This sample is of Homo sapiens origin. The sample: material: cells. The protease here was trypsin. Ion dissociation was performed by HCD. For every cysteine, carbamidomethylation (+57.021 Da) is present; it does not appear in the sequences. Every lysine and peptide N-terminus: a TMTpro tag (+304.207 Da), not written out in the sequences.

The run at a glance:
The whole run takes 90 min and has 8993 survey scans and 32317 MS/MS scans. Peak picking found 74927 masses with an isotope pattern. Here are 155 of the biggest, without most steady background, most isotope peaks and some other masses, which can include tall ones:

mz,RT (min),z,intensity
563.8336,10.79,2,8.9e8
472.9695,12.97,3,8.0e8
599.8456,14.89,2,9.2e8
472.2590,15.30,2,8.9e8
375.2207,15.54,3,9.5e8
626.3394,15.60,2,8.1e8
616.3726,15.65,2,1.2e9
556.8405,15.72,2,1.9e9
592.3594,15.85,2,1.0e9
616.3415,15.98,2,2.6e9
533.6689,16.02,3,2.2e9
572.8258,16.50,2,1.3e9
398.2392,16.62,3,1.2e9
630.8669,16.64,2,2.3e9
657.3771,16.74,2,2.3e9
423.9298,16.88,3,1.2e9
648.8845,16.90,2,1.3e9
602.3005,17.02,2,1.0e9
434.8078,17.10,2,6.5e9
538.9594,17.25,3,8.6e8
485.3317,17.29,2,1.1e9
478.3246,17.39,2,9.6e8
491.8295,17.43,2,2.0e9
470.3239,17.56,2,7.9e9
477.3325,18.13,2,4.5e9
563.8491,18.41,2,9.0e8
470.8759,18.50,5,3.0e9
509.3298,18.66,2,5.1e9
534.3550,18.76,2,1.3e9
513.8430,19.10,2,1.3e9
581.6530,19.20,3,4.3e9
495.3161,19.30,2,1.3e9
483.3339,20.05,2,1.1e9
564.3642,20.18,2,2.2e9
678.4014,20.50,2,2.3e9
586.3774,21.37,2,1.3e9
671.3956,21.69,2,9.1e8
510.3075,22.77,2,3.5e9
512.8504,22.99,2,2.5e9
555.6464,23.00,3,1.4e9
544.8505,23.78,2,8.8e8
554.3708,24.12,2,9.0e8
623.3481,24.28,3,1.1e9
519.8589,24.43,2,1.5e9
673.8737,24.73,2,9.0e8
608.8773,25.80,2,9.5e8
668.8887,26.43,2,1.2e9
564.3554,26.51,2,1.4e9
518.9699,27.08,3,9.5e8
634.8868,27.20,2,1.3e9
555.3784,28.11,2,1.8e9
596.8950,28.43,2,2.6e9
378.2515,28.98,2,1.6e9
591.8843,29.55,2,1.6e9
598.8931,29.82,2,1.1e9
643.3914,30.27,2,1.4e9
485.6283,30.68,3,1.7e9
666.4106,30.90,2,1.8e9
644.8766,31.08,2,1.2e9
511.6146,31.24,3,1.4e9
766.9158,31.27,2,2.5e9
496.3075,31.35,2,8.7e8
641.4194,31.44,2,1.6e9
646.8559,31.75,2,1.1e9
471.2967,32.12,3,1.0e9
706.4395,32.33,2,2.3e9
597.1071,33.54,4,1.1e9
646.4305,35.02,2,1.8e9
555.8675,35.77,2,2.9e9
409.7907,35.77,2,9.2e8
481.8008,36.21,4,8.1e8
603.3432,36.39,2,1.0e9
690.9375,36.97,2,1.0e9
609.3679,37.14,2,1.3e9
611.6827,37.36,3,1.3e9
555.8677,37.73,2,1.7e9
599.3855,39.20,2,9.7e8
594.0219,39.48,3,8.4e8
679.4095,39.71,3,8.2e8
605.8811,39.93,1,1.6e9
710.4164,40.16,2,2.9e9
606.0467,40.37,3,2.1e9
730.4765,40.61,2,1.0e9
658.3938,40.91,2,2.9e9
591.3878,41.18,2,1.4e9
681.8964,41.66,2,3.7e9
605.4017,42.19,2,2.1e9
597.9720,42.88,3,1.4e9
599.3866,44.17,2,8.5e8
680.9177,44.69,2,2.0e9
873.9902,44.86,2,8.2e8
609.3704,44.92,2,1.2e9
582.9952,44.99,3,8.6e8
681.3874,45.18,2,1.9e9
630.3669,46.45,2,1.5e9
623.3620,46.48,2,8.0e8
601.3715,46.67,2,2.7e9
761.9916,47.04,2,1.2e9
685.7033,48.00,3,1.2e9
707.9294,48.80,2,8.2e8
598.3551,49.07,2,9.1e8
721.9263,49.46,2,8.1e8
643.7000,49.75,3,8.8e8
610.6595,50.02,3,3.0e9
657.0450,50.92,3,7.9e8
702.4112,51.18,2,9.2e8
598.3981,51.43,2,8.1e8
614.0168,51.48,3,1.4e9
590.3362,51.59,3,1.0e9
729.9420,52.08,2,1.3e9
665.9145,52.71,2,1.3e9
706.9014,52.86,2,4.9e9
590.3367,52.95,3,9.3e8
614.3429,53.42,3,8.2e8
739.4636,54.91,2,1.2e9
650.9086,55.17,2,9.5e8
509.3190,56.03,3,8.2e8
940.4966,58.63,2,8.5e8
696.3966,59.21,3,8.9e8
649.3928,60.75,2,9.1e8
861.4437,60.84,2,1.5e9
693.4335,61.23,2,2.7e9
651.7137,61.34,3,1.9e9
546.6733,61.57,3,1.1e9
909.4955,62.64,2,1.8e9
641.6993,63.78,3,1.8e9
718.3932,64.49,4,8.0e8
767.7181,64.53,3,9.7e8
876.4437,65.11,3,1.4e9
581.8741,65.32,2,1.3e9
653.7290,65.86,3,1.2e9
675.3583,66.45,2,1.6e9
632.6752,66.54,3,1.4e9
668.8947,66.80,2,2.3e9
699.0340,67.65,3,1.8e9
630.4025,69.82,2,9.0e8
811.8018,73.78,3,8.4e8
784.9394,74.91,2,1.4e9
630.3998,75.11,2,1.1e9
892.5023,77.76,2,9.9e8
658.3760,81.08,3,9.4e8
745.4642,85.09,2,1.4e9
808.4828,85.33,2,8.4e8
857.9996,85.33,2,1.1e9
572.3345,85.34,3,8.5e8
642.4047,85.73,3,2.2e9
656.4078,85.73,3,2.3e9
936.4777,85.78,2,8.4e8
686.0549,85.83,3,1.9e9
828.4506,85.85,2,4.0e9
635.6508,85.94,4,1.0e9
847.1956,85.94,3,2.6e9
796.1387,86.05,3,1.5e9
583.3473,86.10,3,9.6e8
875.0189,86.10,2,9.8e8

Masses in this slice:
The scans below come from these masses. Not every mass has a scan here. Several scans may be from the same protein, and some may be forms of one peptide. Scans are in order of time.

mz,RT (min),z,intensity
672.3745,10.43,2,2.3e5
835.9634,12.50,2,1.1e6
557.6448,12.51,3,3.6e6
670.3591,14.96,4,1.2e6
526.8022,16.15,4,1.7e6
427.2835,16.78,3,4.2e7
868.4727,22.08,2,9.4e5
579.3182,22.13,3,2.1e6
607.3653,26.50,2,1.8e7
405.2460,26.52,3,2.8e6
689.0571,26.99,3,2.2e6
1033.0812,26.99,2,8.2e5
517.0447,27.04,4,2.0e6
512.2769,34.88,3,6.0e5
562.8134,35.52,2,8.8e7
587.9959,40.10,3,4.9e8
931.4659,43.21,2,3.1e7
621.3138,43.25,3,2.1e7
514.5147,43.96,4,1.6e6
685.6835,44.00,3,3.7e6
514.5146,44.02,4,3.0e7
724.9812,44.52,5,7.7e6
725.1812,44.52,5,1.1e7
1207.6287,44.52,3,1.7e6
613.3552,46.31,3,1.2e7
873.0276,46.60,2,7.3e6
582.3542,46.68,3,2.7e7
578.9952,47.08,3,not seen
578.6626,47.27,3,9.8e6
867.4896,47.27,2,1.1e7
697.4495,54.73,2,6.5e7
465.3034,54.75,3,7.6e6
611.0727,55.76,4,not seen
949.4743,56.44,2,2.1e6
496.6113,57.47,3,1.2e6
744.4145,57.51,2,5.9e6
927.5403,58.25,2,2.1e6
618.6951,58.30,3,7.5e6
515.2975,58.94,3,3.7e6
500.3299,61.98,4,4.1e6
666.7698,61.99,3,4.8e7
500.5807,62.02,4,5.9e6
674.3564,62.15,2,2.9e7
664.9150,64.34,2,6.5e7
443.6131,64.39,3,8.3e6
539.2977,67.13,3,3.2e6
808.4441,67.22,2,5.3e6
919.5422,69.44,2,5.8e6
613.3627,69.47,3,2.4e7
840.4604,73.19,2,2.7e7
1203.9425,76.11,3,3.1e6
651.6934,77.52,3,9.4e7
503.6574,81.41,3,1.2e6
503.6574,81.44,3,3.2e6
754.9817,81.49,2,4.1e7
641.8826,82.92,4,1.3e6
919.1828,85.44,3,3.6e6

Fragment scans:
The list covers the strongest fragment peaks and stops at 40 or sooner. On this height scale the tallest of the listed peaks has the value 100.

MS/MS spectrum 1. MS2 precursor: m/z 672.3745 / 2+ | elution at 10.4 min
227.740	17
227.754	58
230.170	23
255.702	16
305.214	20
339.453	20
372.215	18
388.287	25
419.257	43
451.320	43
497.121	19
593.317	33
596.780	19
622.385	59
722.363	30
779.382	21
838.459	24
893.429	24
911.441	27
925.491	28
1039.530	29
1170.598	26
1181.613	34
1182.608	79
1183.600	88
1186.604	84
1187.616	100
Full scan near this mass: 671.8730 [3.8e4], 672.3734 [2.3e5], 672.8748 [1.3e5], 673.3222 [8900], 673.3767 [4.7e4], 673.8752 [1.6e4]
Ion assignments:
ion	m/z
y_1 +K	451.320
y_3 +GN	622.385
y_5 +SE	838.459
y_6 +S	925.491
b_1 +N	419.257
b_3 +SS	593.317
b_4 +E	722.363
b_5 +G	779.382
b_6 +N	893.429
tag ion	305.214
Interpretation: NSSEGNK 99%

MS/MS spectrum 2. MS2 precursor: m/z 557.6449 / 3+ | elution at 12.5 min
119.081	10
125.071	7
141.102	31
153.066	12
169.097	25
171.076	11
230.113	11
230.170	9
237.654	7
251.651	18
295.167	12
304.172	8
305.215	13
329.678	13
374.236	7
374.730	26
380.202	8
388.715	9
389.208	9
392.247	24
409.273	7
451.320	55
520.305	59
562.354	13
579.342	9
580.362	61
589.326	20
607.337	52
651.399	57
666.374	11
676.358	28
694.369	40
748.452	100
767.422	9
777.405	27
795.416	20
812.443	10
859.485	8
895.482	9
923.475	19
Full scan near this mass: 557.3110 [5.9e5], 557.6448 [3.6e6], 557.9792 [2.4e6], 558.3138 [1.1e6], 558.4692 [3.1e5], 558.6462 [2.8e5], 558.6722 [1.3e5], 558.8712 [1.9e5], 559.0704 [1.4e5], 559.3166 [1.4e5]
Ion assignments:
ion	m/z
y_1 +K	451.320
y_2 +E	580.362
y_3 +A	651.399
y_4 +P	748.452
y_4(2+)	374.730
b_1 +S	392.247
b_2 +Q	520.305
b_3 +S	607.337
b_4 +S	694.369
b_5 +T	795.416
b_6 +Q	923.475
y_2-H2O	562.354
y_5-NH3	859.485
b_3-H2O	589.326
b_4-H2O	676.358
b_5-H2O	777.405
a_3	579.342
a_4	666.374
a_5	767.422
a_6	895.482
PA-CO internal	141.102
PA internal	169.097
TQ internal	230.113
tag ion	305.215
Interpretation: SQSSTQPAEK 99%

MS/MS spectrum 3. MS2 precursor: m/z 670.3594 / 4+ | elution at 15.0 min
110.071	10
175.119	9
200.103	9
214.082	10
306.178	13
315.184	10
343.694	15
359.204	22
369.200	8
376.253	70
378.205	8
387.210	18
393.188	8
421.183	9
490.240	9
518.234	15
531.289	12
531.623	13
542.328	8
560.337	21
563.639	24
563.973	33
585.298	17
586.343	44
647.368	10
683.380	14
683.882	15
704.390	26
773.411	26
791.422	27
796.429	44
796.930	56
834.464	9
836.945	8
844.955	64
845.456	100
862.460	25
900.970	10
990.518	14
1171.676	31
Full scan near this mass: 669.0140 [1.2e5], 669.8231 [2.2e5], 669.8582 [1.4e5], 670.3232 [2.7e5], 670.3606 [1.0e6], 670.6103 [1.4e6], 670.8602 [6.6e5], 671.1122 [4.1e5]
Ion assignments:
ion	m/z
y_1 +R	175.119
y_3 +PS	359.204
y_5 +PE	585.298
y_8 +PGK	1171.676
y_8(2+)	586.343
y_10(2+) +GH	683.380
y_12(2+) +PE	796.429
y_12(3+)	531.289
y_13(2+) +P	844.955
y_13(3+)	563.639
b_1 +A	376.253
b_3 +PS	560.337
b_4 +S	647.368
b_5 +G	704.390
b_6 +S	791.422
b_7 +A	862.460
b_8 +Q	990.518
b_3-H2O	542.328
b_6-H2O	773.411
a_7	834.464
AQ internal	200.103
PEGH internal	421.183
PPEGH internal	518.234
imm(H)	110.071
y_12(3+) M+1	531.623
y_13(3+) M+1	563.973
y_10(2+) M+1	683.882
y_12(2+) M+1	796.930
y_13(2+) M+1	845.456
Interpretation: APSSGSAQPPEGHPGKPEPSR 99%

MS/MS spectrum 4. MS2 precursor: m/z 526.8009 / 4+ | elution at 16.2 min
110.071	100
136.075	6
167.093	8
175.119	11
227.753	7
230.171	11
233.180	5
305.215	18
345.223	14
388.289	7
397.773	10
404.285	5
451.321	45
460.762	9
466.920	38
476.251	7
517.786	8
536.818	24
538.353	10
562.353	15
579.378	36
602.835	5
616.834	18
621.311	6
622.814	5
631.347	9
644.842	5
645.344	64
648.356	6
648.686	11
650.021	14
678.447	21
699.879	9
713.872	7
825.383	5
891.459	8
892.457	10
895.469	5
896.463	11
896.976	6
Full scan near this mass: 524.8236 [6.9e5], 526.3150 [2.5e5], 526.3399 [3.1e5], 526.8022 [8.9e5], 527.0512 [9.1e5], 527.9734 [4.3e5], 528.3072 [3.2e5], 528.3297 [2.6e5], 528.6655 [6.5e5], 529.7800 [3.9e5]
Ion assignments:
ion	m/z
y_1 +K	451.321
y_2 +Q	579.378
y_3 +V	678.447
b_2(2+) +GK	397.773
b_4(2+) +YD	536.818
b_5(2+) +C	616.834
b_6(2+) +G	645.344
b_7(2+) +H	713.872
b_7(3+)	476.251
y_2-NH3	562.353
imm(H)	110.071
imm(Y)	136.075
tag ion	305.215
Interpretation: GKYDCGHVQK 99%

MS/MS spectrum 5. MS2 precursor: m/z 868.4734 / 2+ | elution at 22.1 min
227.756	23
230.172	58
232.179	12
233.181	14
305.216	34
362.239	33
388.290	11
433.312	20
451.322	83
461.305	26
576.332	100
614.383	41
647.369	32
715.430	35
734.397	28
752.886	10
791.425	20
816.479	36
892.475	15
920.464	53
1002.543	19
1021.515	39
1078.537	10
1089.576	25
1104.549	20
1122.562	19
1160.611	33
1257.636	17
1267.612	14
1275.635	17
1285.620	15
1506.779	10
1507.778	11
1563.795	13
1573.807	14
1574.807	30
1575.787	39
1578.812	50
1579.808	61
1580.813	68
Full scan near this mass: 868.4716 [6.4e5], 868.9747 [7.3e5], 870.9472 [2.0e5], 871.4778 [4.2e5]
Ion assignments:
ion	m/z
y_1 +K	451.322
y_2 +Y	614.383
y_3 +T	715.430
y_4 +T	816.479
y_6 +GE	1002.543
y_7 +S	1089.576
y_8 +A	1160.611
y_9 +D	1275.635
b_1 +G	362.239
b_2 +V	461.305
b_3 +D	576.332
b_4 +A	647.369
b_5 +S	734.397
b_6 +G	791.425
b_7 +E	920.464
b_8 +T	1021.515
b_9 +T	1122.562
b_10 +Y	1285.620
y_9-H2O	1257.636
b_9-H2O	1104.549
b_10-H2O	1267.612
a_2	433.312
a_7	892.475
tag ion	305.216
Interpretation: GVDASGETTYK 99%

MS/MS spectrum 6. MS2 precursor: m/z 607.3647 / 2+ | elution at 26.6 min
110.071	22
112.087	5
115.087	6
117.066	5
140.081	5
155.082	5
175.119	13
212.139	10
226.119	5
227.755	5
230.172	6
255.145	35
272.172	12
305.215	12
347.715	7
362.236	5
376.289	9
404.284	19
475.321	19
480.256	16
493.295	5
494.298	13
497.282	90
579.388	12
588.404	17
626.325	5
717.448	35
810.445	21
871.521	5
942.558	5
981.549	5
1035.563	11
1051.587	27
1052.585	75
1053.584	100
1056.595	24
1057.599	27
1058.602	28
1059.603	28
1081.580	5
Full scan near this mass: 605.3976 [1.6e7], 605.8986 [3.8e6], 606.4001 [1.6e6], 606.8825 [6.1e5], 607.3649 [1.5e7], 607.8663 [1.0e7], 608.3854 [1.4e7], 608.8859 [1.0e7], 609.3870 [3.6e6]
Ion assignments:
ion	m/z
y_1 +R	175.119
y_2 +P	272.172
y_5 +PGA	497.282
y_6 +E	626.325
y_8 +AI	810.445
b_1 +V	404.284
b_2 +A	475.321
b_3 +I	588.404
b_4 +E	717.448
b_6 +PG	871.521
b_7 +A	942.558
y_2-NH3	255.145
y_5-NH3	480.256
a_1	376.289
PGA internal	226.119
imm(R-NH3)	112.087
tag ion	305.215
Interpretation: VAIEPGAPR 99%

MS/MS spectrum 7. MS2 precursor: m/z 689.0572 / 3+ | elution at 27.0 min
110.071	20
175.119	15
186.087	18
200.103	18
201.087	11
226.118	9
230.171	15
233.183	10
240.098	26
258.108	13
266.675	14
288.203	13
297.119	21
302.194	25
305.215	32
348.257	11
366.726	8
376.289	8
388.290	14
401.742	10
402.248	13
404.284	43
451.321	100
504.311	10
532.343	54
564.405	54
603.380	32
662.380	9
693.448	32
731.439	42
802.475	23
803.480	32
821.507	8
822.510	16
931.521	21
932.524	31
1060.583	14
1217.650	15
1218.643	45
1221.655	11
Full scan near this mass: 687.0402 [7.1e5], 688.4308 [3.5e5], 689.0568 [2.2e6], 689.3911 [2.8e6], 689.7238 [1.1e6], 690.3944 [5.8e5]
Ion assignments:
ion	m/z
y_1 +K	451.321
y_2 +L	564.405
y_3 +E	693.448
y_4 +Q	821.507
b_1 +V	404.284
b_2 +Q	532.343
b_3 +A	603.380
b_4 +Q	731.439
b_5 +A	802.475
b_6 +E	931.521
y_4-H2O(2+)	402.248
a_1	376.289
QG internal	186.087
QA internal	200.103
AE internal	201.087
EQ-H2O internal	240.098
EQ internal	258.108
tag ion	305.215
Interpretation: VQAQAEQGQQELK 99%

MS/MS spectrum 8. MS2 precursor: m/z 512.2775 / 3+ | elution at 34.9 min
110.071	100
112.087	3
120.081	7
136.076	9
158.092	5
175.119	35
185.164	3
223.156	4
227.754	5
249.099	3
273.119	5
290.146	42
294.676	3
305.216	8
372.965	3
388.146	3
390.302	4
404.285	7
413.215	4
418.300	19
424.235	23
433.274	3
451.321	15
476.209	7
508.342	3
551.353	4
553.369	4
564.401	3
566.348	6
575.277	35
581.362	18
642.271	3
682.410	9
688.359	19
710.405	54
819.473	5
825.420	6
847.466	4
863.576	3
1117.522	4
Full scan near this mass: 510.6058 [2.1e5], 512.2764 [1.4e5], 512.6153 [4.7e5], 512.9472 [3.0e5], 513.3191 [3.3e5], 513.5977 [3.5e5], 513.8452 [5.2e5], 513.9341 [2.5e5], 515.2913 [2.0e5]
Ion assignments:
ion	m/z
y_1 +R	175.119
y_2 +D	290.146
y_4 +AD	476.209
y_5 +V	575.277
y_6 +I	688.359
y_7 +H	825.420
y_7(2+)	413.215
y_9 +YE	1117.522
b_1 +L	418.300
b_2 +Y	581.362
b_3 +E	710.405
b_4 +H	847.466
b_4(2+)	424.235
y_1-NH3	158.092
y_2-NH3	273.119
y_3-NH3	388.146
a_1	390.302
a_2	553.369
a_3	682.410
a_4	819.473
imm(H)	110.071
imm(R-NH3)	112.087
imm(Y)	136.076
tag ion	305.216
Interpretation: LYEHIVADDR 99%

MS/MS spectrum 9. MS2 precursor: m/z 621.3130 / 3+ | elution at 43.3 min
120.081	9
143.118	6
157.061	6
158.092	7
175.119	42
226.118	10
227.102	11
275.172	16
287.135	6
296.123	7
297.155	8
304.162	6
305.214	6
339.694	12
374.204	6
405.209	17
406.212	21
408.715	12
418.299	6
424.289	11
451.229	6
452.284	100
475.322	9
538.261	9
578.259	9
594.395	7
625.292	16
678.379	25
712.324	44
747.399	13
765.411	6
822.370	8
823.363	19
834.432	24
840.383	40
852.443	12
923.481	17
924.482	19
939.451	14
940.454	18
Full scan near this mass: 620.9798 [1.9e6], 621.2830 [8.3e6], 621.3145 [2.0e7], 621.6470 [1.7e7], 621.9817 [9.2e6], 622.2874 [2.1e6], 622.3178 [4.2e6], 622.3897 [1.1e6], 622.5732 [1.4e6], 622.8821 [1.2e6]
Ion assignments:
ion	m/z
y_1 +R	175.119
y_2 +E	304.162
y_3 +F	451.229
y_3(2+)	226.118
y_4 +S	538.261
y_5 +S	625.292
y_6 +S	712.324
y_7 +Q	840.383
y_8 +V	939.451
b_1 +F	452.284
b_3 +PE	678.379
b_4 +S	765.411
b_5 +S	852.443
b_6 +A	923.481
y_1-NH3	158.092
y_2-NH3	287.135
y_7-H2O	822.370
y_7-NH3	823.363
b_4-H2O	747.399
b_5-H2O	834.432
a_1	424.289
PE internal	227.102
imm(F)	120.081
tag ion	305.214
b_6 M+1	924.482
Interpretation: FPESSAVQSSSFER 99%

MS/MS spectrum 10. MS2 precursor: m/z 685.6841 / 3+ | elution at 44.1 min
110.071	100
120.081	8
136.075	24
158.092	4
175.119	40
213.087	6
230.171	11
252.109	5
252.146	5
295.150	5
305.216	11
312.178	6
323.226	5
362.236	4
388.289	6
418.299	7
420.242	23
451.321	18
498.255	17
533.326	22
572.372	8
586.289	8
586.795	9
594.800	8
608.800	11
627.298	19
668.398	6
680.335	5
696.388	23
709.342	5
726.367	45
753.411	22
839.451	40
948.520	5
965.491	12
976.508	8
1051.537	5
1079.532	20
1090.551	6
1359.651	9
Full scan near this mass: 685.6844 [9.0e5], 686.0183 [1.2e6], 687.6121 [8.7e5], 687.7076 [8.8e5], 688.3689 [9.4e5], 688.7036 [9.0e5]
Ion assignments:
ion	m/z
y_1 +R	175.119
y_2 +H	312.178
y_3 +W	498.255
y_4 +E	627.298
y_5 +V	726.367
y_6 +L	839.451
y_7 +H	976.508
y_8 +N	1090.551
y_11 +GPD	1359.651
y_11(2+)	680.335
b_1 +D	420.242
b_2 +L	533.326
b_3 +Y	696.388
b_4 +G	753.411
b_6 +PD	965.491
b_7 +N	1079.532
b_8(2+) +H	608.800
y_1-NH3	158.092
y_2-NH3	295.150
y_5-NH3	709.342
a_3	668.398
a_7	1051.537
PD internal	213.087
NH internal	252.109
imm(H)	110.071
imm(Y)	136.075
tag ion	305.216
Interpretation: DLYGPDNHLVEWHR 99%

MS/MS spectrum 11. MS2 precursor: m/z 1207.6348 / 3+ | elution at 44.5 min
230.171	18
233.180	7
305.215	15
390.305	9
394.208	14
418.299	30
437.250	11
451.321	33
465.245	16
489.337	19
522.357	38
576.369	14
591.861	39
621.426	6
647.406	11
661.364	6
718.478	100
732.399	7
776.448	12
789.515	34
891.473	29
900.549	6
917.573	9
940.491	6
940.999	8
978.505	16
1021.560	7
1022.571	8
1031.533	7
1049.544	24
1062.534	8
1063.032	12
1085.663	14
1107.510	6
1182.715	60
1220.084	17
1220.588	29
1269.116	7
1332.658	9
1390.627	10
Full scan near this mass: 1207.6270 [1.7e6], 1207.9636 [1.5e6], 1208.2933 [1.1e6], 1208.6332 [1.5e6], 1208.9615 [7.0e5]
Ion assignments:
ion	m/z
y_1 +K	451.321
y_2 +A	522.357
y_3 +V	621.426
y_4 +P	718.478
y_5 +A	789.515
y_6 +Q	917.573
y_8 +PA	1085.663
y_9 +P	1182.715
y_9(2+)	591.861
b_1 +L	418.299
b_2 +A	489.337
b_3 +S	576.369
b_4 +A	647.406
b_5 +E	776.448
b_6 +D	891.473
b_7 +S	978.505
b_8 +A	1049.544
b_11 +PAD	1332.658
b_13(2+) +KD	940.491
b_15(2+) +ED	1062.534
b_18(2+) +EGE	1220.084
y_6-NH3	900.549
b_8-H2O	1031.533
a_1	390.305
PPAQ internal	394.208
PPAQA internal	465.245
tag ion	305.215
b_13(2+) M+1	940.999
b_15(2+) M+1	1063.032
b_18(2+) M+1	1220.588
Interpretation: LASAEDSAPADKDEDEGEPPAQAPVAK 99%

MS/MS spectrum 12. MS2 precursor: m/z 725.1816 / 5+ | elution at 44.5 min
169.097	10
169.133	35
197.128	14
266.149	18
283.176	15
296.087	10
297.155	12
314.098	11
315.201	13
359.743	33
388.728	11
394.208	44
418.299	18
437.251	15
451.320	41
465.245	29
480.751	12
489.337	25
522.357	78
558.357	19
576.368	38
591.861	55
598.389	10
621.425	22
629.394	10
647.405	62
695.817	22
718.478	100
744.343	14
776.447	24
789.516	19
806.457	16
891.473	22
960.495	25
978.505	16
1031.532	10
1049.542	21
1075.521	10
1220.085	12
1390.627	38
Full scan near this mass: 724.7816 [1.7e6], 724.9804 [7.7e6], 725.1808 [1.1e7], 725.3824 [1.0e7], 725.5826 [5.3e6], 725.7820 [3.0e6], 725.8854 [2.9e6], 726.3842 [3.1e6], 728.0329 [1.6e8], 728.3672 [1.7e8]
Ion assignments:
ion	m/z
y_1 +K	451.320
y_2 +A	522.357
y_3 +V	621.425
y_4 +P	718.478
y_4(2+)	359.743
y_5 +A	789.516
y_9(2+)	591.861
b_1 +L	418.299
b_2 +A	489.337
b_3 +S	576.368
b_4 +A	647.405
b_5 +E	776.447
b_6 +D	891.473
b_7 +S	978.505
b_8 +A	1049.542
b_18(2+)	1220.085
b_3-H2O	558.357
b_4-H2O	629.394
b_7-H2O	960.495
b_8-H2O	1031.532
AP internal	169.097
PV-CO internal	169.133
PV internal	197.128
PPA internal	266.149
PAQ internal	297.155
PPAQ internal	394.208
PPAQA internal	465.245
Interpretation: LASAEDSAPADKDEDEGEPPAQAPVAK with an M+1 precursor 99%

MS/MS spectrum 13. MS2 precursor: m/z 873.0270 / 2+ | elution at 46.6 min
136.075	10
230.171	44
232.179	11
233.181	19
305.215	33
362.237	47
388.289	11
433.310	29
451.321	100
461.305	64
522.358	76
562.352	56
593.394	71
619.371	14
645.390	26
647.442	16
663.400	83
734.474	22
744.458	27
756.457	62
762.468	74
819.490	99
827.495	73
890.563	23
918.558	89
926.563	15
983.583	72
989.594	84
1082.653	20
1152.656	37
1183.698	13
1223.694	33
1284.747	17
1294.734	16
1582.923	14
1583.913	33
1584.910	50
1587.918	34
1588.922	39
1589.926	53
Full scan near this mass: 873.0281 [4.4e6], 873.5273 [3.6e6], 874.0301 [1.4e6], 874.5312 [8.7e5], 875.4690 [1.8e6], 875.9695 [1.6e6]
Ion assignments:
ion	m/z
y_1 +K	451.321
y_2 +A	522.358
y_3 +A	593.394
y_4 +Y	756.457
y_5 +A	827.495
y_6 +V	926.563
y_7 +G	983.583
y_8 +V	1082.653
y_9 +T	1183.698
y_10 +T	1284.747
b_1 +G	362.237
b_2 +V	461.305
b_3 +T	562.352
b_4 +T	663.400
b_5 +V	762.468
b_6 +G	819.490
b_7 +V	918.558
b_8 +A	989.594
b_9 +Y	1152.656
b_10 +A	1223.694
b_11 +A	1294.734
b_4-H2O	645.390
b_5-H2O	744.458
a_2	433.310
a_5	734.474
a_7	890.563
imm(Y)	136.075
tag ion	305.215
Interpretation: GVTTVGVAYAAK 99%

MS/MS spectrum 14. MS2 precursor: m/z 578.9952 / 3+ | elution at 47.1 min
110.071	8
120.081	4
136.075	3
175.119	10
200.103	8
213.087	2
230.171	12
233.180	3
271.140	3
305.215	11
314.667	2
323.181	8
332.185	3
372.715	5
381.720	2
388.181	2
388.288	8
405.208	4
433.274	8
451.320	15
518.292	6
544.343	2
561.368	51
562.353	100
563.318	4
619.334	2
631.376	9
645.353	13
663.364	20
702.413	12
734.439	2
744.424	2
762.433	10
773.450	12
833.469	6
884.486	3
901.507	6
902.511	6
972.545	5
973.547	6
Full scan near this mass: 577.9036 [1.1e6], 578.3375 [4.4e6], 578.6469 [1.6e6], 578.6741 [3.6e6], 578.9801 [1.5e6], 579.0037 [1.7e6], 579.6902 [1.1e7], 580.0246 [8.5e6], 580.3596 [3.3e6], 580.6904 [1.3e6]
Ion assignments:
ion	m/z
y_1 +R	175.119
y_3 +TE	405.208
y_4 +L	518.292
y_5 +L	631.376
y_6 +A	702.413
y_7 +A	773.450
y_8 +Q	901.507
y_9 +A	972.545
b_1 +Q	433.274
b_3 +ET	663.364
b_4 +V	762.433
b_5 +A	833.469
y_3-NH3	388.181
y_8-NH3	884.486
b_3-H2O	645.353
b_4-H2O	744.424
a_4	734.439
AQA internal	271.140
tag ion	305.215
y_8 M+1	902.511
y_9 M+1	973.547
Interpretation: QETVAQAALLTER with an M+1 precursor 90%

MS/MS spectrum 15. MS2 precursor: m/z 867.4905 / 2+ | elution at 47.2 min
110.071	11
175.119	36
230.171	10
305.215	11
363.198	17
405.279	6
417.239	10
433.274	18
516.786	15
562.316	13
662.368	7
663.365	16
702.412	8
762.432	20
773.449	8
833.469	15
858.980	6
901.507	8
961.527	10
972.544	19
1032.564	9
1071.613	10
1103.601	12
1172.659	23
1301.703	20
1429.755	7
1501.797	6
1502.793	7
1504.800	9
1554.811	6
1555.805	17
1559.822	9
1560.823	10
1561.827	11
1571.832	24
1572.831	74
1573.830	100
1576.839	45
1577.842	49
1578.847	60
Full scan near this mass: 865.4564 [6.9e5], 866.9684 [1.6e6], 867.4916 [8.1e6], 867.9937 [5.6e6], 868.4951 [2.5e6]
Ion assignments:
ion	m/z
y_1 +R	175.119
y_6	702.412
y_7 +A	773.449
y_8 +Q	901.507
y_9 +A	972.544
y_10 +V	1071.613
y_11 +T	1172.659
y_12 +E	1301.703
b_1 +Q	433.274
b_2 +E	562.316
b_3 +T	663.365
b_4 +V	762.432
b_5 +A	833.469
b_6 +Q	961.527
b_7 +A	1032.564
b_8 +A	1103.601
a_1	405.279
prec-NH3(2+)	858.980
tag ion	305.215
Interpretation: QETVAQAALLTER 99%

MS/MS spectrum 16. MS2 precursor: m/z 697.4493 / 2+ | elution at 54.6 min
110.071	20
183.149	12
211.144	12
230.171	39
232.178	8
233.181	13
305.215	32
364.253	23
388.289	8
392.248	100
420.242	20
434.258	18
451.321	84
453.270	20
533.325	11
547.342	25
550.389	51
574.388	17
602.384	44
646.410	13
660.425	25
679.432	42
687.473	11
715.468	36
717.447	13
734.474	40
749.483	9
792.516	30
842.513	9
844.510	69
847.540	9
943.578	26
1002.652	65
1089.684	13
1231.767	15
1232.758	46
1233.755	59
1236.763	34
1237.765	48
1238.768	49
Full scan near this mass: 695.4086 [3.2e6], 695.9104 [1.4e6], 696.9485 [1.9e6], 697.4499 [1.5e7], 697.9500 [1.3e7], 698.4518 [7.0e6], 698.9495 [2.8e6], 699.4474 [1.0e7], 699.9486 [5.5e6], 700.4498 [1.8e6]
Ion assignments:
ion	m/z
y_1 +K	451.321
y_2 +V	550.389
y_3 +E	679.432
y_4 +L	792.516
y_6 +PL	1002.652
b_1 +S	392.248
b_3 +PL	602.384
b_4 +L	715.468
b_5 +E	844.510
b_6 +V	943.578
a_1	364.253
a_3	574.388
a_4	687.473
PL-CO internal	183.149
PL internal	211.144
PLLE internal	453.270
tag ion	305.215
Interpretation: SPLLEVK 98%

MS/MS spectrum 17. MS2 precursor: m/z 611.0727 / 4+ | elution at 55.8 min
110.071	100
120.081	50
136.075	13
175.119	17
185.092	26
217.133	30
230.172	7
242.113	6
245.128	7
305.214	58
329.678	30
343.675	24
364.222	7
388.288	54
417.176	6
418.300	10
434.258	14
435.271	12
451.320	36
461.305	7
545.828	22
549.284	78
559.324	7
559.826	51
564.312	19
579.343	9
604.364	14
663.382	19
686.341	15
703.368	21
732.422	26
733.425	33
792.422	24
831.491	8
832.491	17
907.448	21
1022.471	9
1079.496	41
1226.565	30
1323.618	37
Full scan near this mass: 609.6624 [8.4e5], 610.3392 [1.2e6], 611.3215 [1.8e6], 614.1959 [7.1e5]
Ion assignments:
ion	m/z
y_1 +R	175.119
y_3 +LF	435.271
y_4 +E	564.312
y_5 +V	663.382
y_6 +E	792.422
y_7 +D	907.448
y_8 +D	1022.471
y_9 +G	1079.496
y_10 +F	1226.565
y_11 +P	1323.618
b_1 +E	434.258
b_2 +D	549.284
b_3 +H	686.341
b_3(2+)	343.675
b_4(2+) +K	559.826
PF-CO internal	217.133
PF internal	245.128
PFGD internal	417.176
imm(H)	110.071
imm(F)	120.081
tag ion	305.214
Interpretation: EDHKPFGDDEVELFR 99%

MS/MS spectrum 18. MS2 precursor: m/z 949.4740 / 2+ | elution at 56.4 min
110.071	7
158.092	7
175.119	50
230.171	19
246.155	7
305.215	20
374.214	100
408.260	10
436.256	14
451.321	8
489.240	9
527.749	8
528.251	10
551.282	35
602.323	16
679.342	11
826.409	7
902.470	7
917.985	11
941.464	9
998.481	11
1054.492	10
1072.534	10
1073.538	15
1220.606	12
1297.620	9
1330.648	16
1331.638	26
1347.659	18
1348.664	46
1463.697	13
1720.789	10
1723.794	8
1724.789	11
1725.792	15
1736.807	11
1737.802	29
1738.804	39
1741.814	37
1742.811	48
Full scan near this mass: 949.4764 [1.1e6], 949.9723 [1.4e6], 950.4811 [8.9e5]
Ion assignments:
ion	m/z
y_1 +R	175.119
y_2 +A	246.155
y_3 +Q	374.214
y_4 +D	489.240
y_5 +I	602.323
y_10	1072.534
y_12 +QF	1347.659
b_1 +M	436.256
b_2 +D	551.282
b_3 +Q	679.342
b_4 +F	826.409
b_7 +GNG	1054.492
y_1-NH3	158.092
y_9-NH3	998.481
y_10-NH3(2+)	528.251
y_12-NH3	1330.648
a_1	408.260
tag ion	305.215
Interpretation: MDQFGNGLEIDQAR 99%

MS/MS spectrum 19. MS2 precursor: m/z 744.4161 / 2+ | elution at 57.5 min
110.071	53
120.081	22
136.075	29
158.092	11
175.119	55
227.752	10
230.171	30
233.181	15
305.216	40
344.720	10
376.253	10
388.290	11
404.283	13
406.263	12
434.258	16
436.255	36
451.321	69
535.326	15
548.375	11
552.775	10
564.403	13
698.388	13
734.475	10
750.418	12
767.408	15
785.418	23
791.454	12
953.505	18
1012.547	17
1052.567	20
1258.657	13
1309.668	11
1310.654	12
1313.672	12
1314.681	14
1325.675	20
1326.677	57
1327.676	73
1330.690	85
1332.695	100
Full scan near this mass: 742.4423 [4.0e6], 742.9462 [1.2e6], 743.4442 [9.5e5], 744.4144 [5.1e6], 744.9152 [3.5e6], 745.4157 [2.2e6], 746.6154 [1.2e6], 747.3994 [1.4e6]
Ion assignments:
ion	m/z
y_1 +R	175.119
y_8	953.505
y_9 +V	1052.567
b_1 +M	436.255
b_2 +V	535.326
b_3 +Y	698.388
b_4 +S	785.418
b_6 +IN	1012.547
y_1-NH3	158.092
b_4-H2O	767.408
imm(Y)	136.075
tag ion	305.216
Interpretation: MVYSINLTSR 99%

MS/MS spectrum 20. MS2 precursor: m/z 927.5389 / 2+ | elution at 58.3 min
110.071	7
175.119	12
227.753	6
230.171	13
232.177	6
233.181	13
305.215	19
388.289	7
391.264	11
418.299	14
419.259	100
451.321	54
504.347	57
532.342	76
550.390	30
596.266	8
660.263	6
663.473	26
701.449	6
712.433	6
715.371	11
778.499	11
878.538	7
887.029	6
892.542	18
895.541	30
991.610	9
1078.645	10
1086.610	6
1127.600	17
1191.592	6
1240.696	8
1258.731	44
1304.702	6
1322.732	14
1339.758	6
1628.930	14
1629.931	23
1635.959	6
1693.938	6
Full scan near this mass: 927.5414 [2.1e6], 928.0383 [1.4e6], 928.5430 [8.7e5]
Ion assignments:
ion	m/z
y_1 +K	451.321
y_2 +V	550.390
y_3 +I	663.473
y_4 +D	778.499
y_5 +N	892.542
y_6 +V	991.610
y_7 +S	1078.645
y_9 +PM(+15.99)	1322.732
b_1 +N	419.259
b_2 +I	532.342
b_8	1191.592
y_9-CH4SO	1258.731
b_4-CH4SO	712.433
b_8-CH4SO	1127.600
b_10-CH4SO	1339.758
a_1	391.264
a_2	504.347
prec-CH4SO(2+)	895.541
PM(+15.99)SVND internal	660.263
tag ion	305.215
Interpretation: NIPM(+15.99)SVNDIVK 95%

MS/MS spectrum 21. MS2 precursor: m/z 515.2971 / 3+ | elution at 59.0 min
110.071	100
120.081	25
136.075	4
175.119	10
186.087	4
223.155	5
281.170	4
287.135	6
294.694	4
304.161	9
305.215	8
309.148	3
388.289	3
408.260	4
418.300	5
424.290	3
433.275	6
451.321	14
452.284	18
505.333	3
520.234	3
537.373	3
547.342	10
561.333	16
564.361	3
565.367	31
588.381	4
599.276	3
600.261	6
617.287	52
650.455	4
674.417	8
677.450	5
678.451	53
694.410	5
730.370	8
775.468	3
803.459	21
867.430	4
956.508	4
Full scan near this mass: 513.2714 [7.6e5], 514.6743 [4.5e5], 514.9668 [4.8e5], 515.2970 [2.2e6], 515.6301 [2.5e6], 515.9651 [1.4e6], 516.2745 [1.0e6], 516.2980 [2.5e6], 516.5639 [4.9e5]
Ion assignments:
ion	m/z
y_1 +K	451.321
y_2 +H	588.381
y_2(2+)	294.694
b_1 +L	418.300
b_2 +E	547.342
b_3 +F	694.410
b_5 +FD	956.508
imm(H)	110.071
imm(F)	120.081
tag ion	305.215
Interpretation: LEFFDHK 95%
Likely co-fragmented peptide: FILHIPSEER, 3+, precursor 515.63. Ions: y_1 175.119, y_2 304.161, y_4 520.234, b_2 565.367, y_5 617.287, b_3 678.451, y_6 730.370, y_7 867.430

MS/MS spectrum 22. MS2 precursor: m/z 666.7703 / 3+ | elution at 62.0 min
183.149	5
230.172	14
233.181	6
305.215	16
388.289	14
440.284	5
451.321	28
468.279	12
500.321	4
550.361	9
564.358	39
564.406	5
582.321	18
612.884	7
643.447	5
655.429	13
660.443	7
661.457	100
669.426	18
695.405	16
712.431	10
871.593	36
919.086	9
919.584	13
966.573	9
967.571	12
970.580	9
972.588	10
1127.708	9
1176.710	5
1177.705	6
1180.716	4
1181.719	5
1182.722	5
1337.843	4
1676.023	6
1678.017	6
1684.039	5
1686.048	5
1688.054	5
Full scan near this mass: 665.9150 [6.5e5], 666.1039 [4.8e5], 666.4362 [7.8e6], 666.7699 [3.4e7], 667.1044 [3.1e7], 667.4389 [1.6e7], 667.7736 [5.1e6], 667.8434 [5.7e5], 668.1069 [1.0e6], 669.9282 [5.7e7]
Ion assignments:
ion	m/z
y_1 +K	451.321
y_2 +L	564.406
y_3 +P	661.457
y_5 +PI	871.593
b_1 +Y	468.279
b_2 +N	582.321
b_3 +L	695.405
b_4 +K	1127.708
b_4(2+)	564.358
b_5(2+) +P	612.884
b_6 +I	1337.843
b_6(2+)	669.426
y_3-H2O	643.447
a_1	440.284
tag ion	305.215
Interpretation: YNLKPIPLK 99%

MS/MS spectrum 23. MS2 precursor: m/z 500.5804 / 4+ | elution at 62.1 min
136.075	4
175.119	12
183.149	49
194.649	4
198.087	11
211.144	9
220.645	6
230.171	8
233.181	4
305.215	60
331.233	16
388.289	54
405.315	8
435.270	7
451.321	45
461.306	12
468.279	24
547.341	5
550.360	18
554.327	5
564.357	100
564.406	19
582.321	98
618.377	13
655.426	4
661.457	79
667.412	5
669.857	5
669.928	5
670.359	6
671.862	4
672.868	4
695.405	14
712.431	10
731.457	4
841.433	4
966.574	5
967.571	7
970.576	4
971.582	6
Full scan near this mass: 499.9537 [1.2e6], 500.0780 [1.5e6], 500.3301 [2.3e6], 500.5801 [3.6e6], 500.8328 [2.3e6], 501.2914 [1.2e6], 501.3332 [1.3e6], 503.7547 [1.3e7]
Ion assignments:
ion	m/z
y_1 +K	451.321
y_2 +L	564.406
y_3 +P	661.457
y_3(2+)	331.233
b_1 +Y	468.279
b_2 +N	582.321
b_3 +L	695.405
b_4(2+) +K	564.357
a_2	554.327
a_3	667.412
PI-CO internal	183.149
PI internal	211.144
imm(Y)	136.075
tag ion	305.215
Interpretation: YNLKPIPLK with an M+1 precursor 99%

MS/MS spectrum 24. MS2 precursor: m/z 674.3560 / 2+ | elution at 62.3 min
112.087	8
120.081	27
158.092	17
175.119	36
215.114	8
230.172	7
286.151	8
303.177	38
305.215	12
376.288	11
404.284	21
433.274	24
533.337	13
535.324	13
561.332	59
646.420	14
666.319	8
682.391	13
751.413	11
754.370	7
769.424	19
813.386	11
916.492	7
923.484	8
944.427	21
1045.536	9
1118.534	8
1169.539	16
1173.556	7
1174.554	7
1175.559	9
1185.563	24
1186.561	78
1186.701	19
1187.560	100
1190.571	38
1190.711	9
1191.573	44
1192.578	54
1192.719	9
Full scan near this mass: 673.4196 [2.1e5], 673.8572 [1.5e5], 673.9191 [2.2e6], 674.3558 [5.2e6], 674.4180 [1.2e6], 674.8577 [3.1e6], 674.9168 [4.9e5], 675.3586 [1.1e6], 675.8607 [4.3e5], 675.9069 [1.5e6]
Ion assignments:
ion	m/z
y_1 +R	175.119
y_3 +AG	303.177
y_6 +SFE	666.319
y_7 +F	813.386
y_8 +M	944.427
b_1 +V	404.284
b_2 +M	535.324
b_3 +F	682.391
b_4 +S	769.424
b_5 +F	916.492
b_6 +E	1045.536
y_1-NH3	158.092
y_2-NH3	215.114
y_3-NH3	286.151
b_4-H2O	751.413
a_1	376.288
imm(R-NH3)	112.087
imm(F)	120.081
tag ion	305.215
Interpretation: VMFSFEAGR 99%

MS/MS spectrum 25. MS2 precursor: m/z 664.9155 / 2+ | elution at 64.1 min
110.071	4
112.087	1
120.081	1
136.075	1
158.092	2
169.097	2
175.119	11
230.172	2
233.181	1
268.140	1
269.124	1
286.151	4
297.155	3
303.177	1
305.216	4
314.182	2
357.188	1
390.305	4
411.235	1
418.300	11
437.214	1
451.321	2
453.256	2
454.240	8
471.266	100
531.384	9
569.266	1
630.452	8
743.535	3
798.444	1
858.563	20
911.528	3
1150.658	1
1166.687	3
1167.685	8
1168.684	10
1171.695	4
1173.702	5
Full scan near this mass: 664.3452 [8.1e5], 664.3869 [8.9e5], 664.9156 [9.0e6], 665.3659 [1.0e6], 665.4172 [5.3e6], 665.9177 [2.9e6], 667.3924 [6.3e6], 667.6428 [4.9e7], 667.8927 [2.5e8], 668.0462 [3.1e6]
Ion assignments:
ion	m/z
y_1 +R	175.119
y_2 +Q	303.177
y_4 +PA	471.266
y_7 +VLD	798.444
y_8 +L	911.528
b_1 +L	418.300
b_2 +L	531.384
b_3 +V	630.452
b_4 +L	743.535
b_5 +D	858.563
y_1-NH3	158.092
y_2-NH3	286.151
y_3-NH3	357.188
y_4-H2O	453.256
y_4-NH3	454.240
y_5-NH3	569.266
a_1	390.305
PA internal	169.097
PAQ internal	297.155
imm(R-NH3)	112.087
tag ion	305.216
Interpretation: LLVLDPAQR 99%

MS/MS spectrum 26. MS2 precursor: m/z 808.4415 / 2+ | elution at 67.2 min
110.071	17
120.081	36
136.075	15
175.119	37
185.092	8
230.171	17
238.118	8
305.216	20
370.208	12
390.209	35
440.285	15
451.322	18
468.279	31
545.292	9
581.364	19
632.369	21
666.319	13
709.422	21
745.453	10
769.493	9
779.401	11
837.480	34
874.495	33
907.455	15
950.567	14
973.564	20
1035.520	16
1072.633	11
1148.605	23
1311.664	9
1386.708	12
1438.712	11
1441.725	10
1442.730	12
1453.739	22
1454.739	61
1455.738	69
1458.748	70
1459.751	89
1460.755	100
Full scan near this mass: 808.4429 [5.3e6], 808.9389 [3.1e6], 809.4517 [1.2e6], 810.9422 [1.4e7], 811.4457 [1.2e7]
Ion assignments:
ion	m/z
y_1 +R	175.119
y_3 +SQ	390.209
y_5 +FE	666.319
y_6 +I	779.401
y_7 +Q	907.455
y_8 +Q	1035.520
y_9 +L	1148.605
b_1 +Y	468.279
b_2 +L	581.364
b_3 +Q	709.422
b_4 +Q	837.480
b_5 +I	950.567
a_1	440.285
LQQ internal	370.208
imm(F)	120.081
imm(Y)	136.075
tag ion	305.216
Interpretation: YLQQIFESQR 99%

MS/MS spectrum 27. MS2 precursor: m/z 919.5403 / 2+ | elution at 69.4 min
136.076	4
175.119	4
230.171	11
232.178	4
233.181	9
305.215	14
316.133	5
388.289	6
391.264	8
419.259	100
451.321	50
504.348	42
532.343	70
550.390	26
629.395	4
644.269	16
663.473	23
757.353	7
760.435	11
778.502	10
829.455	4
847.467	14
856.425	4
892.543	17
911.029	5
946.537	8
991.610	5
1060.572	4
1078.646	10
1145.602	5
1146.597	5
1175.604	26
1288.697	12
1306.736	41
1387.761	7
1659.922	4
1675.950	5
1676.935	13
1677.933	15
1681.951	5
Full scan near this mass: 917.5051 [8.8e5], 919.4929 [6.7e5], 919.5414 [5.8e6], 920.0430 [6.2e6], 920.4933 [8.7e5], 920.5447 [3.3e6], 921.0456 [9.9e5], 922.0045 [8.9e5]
Relative to scan 20, the neutral mass is about 16.00 Da lighter. The peaks in common include that scan's b_2, y_1, y_2, y_3, y_4, y_5, y_6 and y_7. Moved by the same mass: that scan's b_8 to 1175.604, y_9 to 1306.736.
Ion assignments:
ion	m/z
y_1 +K	451.321
y_2 +V	550.390
y_3 +I	663.473
y_4 +D	778.502
y_5 +N	892.543
y_6 +V	991.610
y_7 +S	1078.646
y_9 +PM	1306.736
b_1 +N	419.259
b_2 +I	532.343
b_3 +P	629.395
b_4 +M	760.435
b_5 +S	847.467
b_6 +V	946.537
b_7 +N	1060.572
b_8 +D	1175.604
b_9 +I	1288.697
b_10 +V	1387.761
b_5-H2O	829.455
a_1	391.264
a_2	504.348
prec-NH3(2+)	911.029
PMS internal	316.133
PMSVND internal	644.269
tag ion	305.215
Interpretation: NIPMSVNDIVK 99%

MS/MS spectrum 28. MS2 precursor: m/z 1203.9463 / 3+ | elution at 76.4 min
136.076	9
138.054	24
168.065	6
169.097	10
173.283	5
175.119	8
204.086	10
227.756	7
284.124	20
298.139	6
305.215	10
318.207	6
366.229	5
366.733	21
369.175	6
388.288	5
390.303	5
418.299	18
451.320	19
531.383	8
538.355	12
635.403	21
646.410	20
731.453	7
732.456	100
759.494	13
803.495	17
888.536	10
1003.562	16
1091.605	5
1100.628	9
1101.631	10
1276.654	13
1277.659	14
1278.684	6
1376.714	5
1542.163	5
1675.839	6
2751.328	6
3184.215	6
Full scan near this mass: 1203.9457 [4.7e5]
Ion assignments:
ion	m/z
y_1 +K	451.320
y_2 +S	538.355
y_3 +P	635.403
y_3(2+)	318.207
y_4 +P	732.456
y_4(2+)	366.733
y_5 +A	803.495
y_8 +PAE	1100.628
b_1 +L	418.299
b_2 +I	531.383
b_3 +D	646.410
b_4 +L	759.494
b_5 +E	888.536
b_6 +D	1003.562
b_9 +SAD	1276.654
b_13	1675.839
a_1	390.303
PA internal	169.097
PGE internal	284.124
PAE internal	298.139
PAEA internal	369.175
imm(Y)	136.076
tag ion	305.215
y_8 M+1	1101.631
b_9 M+1	1277.659
Interpretation: LIDLEDSADVGDQPGEVGYSGSPAEAPPSK with an M+1 precursor 90%

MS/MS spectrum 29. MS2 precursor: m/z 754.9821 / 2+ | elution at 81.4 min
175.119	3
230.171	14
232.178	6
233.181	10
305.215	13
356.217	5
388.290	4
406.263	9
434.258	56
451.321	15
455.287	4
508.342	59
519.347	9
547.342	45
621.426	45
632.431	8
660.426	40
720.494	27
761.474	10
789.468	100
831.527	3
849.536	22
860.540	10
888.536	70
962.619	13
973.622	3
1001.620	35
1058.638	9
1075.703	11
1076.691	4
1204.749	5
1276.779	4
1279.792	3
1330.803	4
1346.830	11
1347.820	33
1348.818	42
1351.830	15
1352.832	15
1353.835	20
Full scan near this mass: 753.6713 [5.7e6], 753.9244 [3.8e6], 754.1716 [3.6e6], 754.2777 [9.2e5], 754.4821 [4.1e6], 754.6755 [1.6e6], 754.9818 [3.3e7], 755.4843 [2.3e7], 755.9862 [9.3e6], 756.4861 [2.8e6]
Ion assignments:
ion	m/z
y_1 +K	451.321
y_2 +G	508.342
y_3 +I	621.426
y_4 +V	720.494
y_5 +E	849.536
y_6 +L	962.619
y_7 +L	1075.703
b_1 +E	434.258
b_2 +L	547.342
b_3 +L	660.426
b_4 +E	789.468
b_5 +V	888.536
b_6 +I	1001.620
b_7 +G	1058.638
y_5-H2O	831.527
a_1	406.263
a_2	519.347
a_3	632.431
a_4	761.474
a_5	860.540
a_6	973.622
LLE internal	356.217
LLEV internal	455.287
tag ion	305.215
Interpretation: ELLEVIGK 99%

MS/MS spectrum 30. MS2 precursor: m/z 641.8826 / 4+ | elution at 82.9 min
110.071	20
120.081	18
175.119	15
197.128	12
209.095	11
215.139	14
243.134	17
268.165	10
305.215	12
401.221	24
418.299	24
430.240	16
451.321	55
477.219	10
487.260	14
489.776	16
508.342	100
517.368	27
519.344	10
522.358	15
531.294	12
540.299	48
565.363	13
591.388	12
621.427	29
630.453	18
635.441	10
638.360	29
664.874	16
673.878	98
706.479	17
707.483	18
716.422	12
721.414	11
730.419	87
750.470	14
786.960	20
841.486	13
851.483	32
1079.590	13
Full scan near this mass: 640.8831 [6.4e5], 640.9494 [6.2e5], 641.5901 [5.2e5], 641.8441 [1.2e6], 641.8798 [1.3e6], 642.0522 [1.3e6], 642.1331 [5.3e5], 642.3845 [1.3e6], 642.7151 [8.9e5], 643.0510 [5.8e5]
Ion assignments:
ion	m/z
y_1 +K	451.321
y_2 +G	508.342
y_3 +L	621.427
y_4 +E	750.470
b_5	841.486
b_6(2+) +H	489.776
b_7 +T	1079.590
b_7(2+)	540.299
b_9(2+) +PV	638.360
b_10(2+) +A	673.878
b_11(2+) +I	730.419
b_12(2+) +I	786.960
b_13(2+) +E	851.483
b_7-H2O(2+)	531.294
b_10-H2O(2+)	664.874
b_11-H2O(2+)	721.414
PV internal	197.128
IE-CO internal	215.139
IE internal	243.134
PVA internal	268.165
imm(H)	110.071
tag ion	305.215
Interpretation: HSAQIHTPVAIIELELGK 99%

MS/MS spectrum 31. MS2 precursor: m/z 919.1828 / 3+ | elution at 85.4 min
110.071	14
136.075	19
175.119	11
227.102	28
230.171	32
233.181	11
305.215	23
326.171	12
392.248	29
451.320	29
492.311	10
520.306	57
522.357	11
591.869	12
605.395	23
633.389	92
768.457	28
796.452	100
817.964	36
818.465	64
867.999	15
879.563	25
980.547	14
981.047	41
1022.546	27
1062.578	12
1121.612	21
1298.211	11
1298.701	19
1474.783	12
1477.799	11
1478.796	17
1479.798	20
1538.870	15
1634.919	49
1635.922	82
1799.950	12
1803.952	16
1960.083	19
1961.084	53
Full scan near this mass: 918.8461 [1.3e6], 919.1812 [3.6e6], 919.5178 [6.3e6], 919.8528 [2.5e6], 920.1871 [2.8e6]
Ion assignments:
ion	m/z
y_1 +K	451.320
y_2 +A	522.357
y_5 +PFL	879.563
y_7(2+) +FR	591.869
y_11	1634.919
y_11(2+)	817.964
y_14 +PEV	1960.083
y_14(2+)	980.547
b_1 +S	392.248
b_2 +Q	520.306
b_3 +L	633.389
b_4 +Y	796.452
b_6 +PE	1022.546
b_7 +V	1121.612
b_9-NH3	1298.701
a_2	492.311
a_3	605.395
a_4	768.457
PE internal	227.102
PEV internal	326.171
imm(Y)	136.075
tag ion	305.215
y_11(2+) M+1	818.465
y_11 M+1	1635.922
Interpretation: SQLYPEVPPEEFRPFLAK 99%

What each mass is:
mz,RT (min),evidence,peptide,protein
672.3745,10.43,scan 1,NSSEGNK,EXO1 (or a close relative)
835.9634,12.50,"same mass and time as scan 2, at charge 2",SQSSTQPAEK,PPP1R10
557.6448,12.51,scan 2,SQSSTQPAEK,PPP1R10
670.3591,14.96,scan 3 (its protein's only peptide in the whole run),APSSGSAQPPEGHPGKPEPSR,CABIN1 (rests on one peptide)
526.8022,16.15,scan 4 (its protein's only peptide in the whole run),GKYDCGHVQK,MRPS12 (rests on one peptide)
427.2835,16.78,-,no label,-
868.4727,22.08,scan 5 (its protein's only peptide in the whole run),GVDASGETTYK,PIP5K1C (rests on one peptide)
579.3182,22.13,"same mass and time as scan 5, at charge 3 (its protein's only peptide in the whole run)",GVDASGETTYK,PIP5K1C (rests on one peptide)
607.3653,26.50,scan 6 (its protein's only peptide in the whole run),VAIEPGAPR,SORD (rests on one peptide)
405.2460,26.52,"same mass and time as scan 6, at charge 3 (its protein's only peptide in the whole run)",VAIEPGAPR,SORD (rests on one peptide)
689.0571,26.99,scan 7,VQAQAEQGQQELK,KIFC1
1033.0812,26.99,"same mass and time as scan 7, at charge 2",VQAQAEQGQQELK,KIFC1
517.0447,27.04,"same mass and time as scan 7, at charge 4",VQAQAEQGQQELK,KIFC1
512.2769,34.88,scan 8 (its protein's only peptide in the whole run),LYEHIVADDR,LSS (rests on one peptide)
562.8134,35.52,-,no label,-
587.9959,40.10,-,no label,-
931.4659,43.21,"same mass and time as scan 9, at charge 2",FPESSAVQSSSFER,SLTM
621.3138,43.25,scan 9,FPESSAVQSSSFER,SLTM
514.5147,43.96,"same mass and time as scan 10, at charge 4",DLYGPDNHLVEWHR,SMARCD1 (or a close relative)
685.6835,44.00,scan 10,DLYGPDNHLVEWHR,SMARCD1 (or a close relative)
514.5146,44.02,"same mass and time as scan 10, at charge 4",DLYGPDNHLVEWHR,SMARCD1 (or a close relative)
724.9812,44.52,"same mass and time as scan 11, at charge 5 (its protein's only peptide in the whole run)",LASAEDSAPADKDEDEGEPPAQAPVAK,CC2D1B (rests on one peptide)
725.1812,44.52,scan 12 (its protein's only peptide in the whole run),LASAEDSAPADKDEDEGEPPAQAPVAK with an M+1 precursor,CC2D1B (rests on one peptide)
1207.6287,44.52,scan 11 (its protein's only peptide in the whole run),LASAEDSAPADKDEDEGEPPAQAPVAK,CC2D1B (rests on one peptide)
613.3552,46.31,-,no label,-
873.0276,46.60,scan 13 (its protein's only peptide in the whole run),GVTTVGVAYAAK,UQCRFS1P1 (or a close relative) (rests on one peptide)
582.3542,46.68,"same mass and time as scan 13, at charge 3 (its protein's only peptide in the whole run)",GVTTVGVAYAAK,UQCRFS1P1 (or a close relative) (rests on one peptide)
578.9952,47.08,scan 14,QETVAQAALLTER with an M+1 precursor,KIFC1
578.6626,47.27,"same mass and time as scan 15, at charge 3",QETVAQAALLTER,KIFC1
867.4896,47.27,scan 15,QETVAQAALLTER,KIFC1
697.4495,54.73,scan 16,SPLLEVK,KIFC1
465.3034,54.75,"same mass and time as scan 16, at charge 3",SPLLEVK,KIFC1
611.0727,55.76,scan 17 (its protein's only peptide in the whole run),EDHKPFGDDEVELFR,TTC39A (rests on one peptide)
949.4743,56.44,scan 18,MDQFGNGLEIDQAR,EXO1
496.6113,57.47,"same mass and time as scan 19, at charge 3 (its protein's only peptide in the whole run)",MVYSINLTSR,TRAF3IP1 (rests on one peptide)
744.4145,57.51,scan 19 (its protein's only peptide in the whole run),MVYSINLTSR,TRAF3IP1 (rests on one peptide)
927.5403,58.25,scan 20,NIPM(+15.99)SVNDIVK,DNAJB4
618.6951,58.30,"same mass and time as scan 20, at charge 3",NIPM(+15.99)SVNDIVK,DNAJB4
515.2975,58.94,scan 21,LEFFDHK,DOK1
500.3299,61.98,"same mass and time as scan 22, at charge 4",YNLKPIPLK,PPP1R10
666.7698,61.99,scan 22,YNLKPIPLK,PPP1R10
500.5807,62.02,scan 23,YNLKPIPLK with an M+1 precursor,PPP1R10
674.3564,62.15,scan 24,VMFSFEAGR,DOK1
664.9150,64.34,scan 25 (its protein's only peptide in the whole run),LLVLDPAQR,CDK9 (rests on one peptide)
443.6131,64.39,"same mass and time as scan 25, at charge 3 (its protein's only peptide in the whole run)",LLVLDPAQR,CDK9 (rests on one peptide)
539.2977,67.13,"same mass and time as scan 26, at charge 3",YLQQIFESQR,SMARCD1
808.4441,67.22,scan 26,YLQQIFESQR,SMARCD1
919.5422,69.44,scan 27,NIPMSVNDIVK,DNAJB4
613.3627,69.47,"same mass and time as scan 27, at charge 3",NIPMSVNDIVK,DNAJB4
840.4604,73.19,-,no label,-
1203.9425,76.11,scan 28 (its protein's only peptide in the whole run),LIDLEDSADVGDQPGEVGYSGSPAEAPPSK with an M+1 precursor,REPS1 (rests on one peptide)
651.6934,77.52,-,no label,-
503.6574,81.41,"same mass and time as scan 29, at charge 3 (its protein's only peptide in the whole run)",ELLEVIGK,ANKMY2 (rests on one peptide)
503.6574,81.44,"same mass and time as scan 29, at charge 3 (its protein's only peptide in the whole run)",ELLEVIGK,ANKMY2 (rests on one peptide)
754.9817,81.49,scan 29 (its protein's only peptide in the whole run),ELLEVIGK,ANKMY2 (rests on one peptide)
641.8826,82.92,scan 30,HSAQIHTPVAIIELELGK,COMMD1
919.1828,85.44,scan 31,SQLYPEVPPEEFRPFLAK,COMMD1

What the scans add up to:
- Scans 1 and 18: 2 peptides of Exonuclease 1 (EXO1, Q9UQ84). These scans cover residues 186-199 and 445-451 of its 846 residues. 1 of the peptides could also come from a close relative.
- Scans 2, 22 and 23: 2 peptides of Serine/threonine-protein phosphatase 1 regulatory subunit 10 (PPP1R10, Q96QC0). These scans cover residues 146-155 and 236-244 of its 940 residues.
- Scans 7, 14, 15 and 16: 3 peptides of Kinesin-like protein KIFC1 (KIFC1, Q9BW19). These scans cover residues 6-12, 195-207 and 274-286 of its 673 residues.
- Scans 10 and 26: 2 peptides of SWI/SNF-related matrix-associated actin-dependent regulator of chromatin subfamily D member 1 (SMARCD1, Q96GM5). These scans cover residues 247-260 and 342-351 of its 515 residues. 1 of the peptides could also come from a close relative.
- Scans 21 and 24: 2 peptides of Docking protein 1 (DOK1, Q99704). These scans cover residues 40-46 and 214-222 of its 481 residues.
- Scans 30 and 31: 2 peptides of COMM domain-containing protein 1 (COMMD1, Q8N668). These scans cover residues 37-54 and 134-151 of its 190 residues.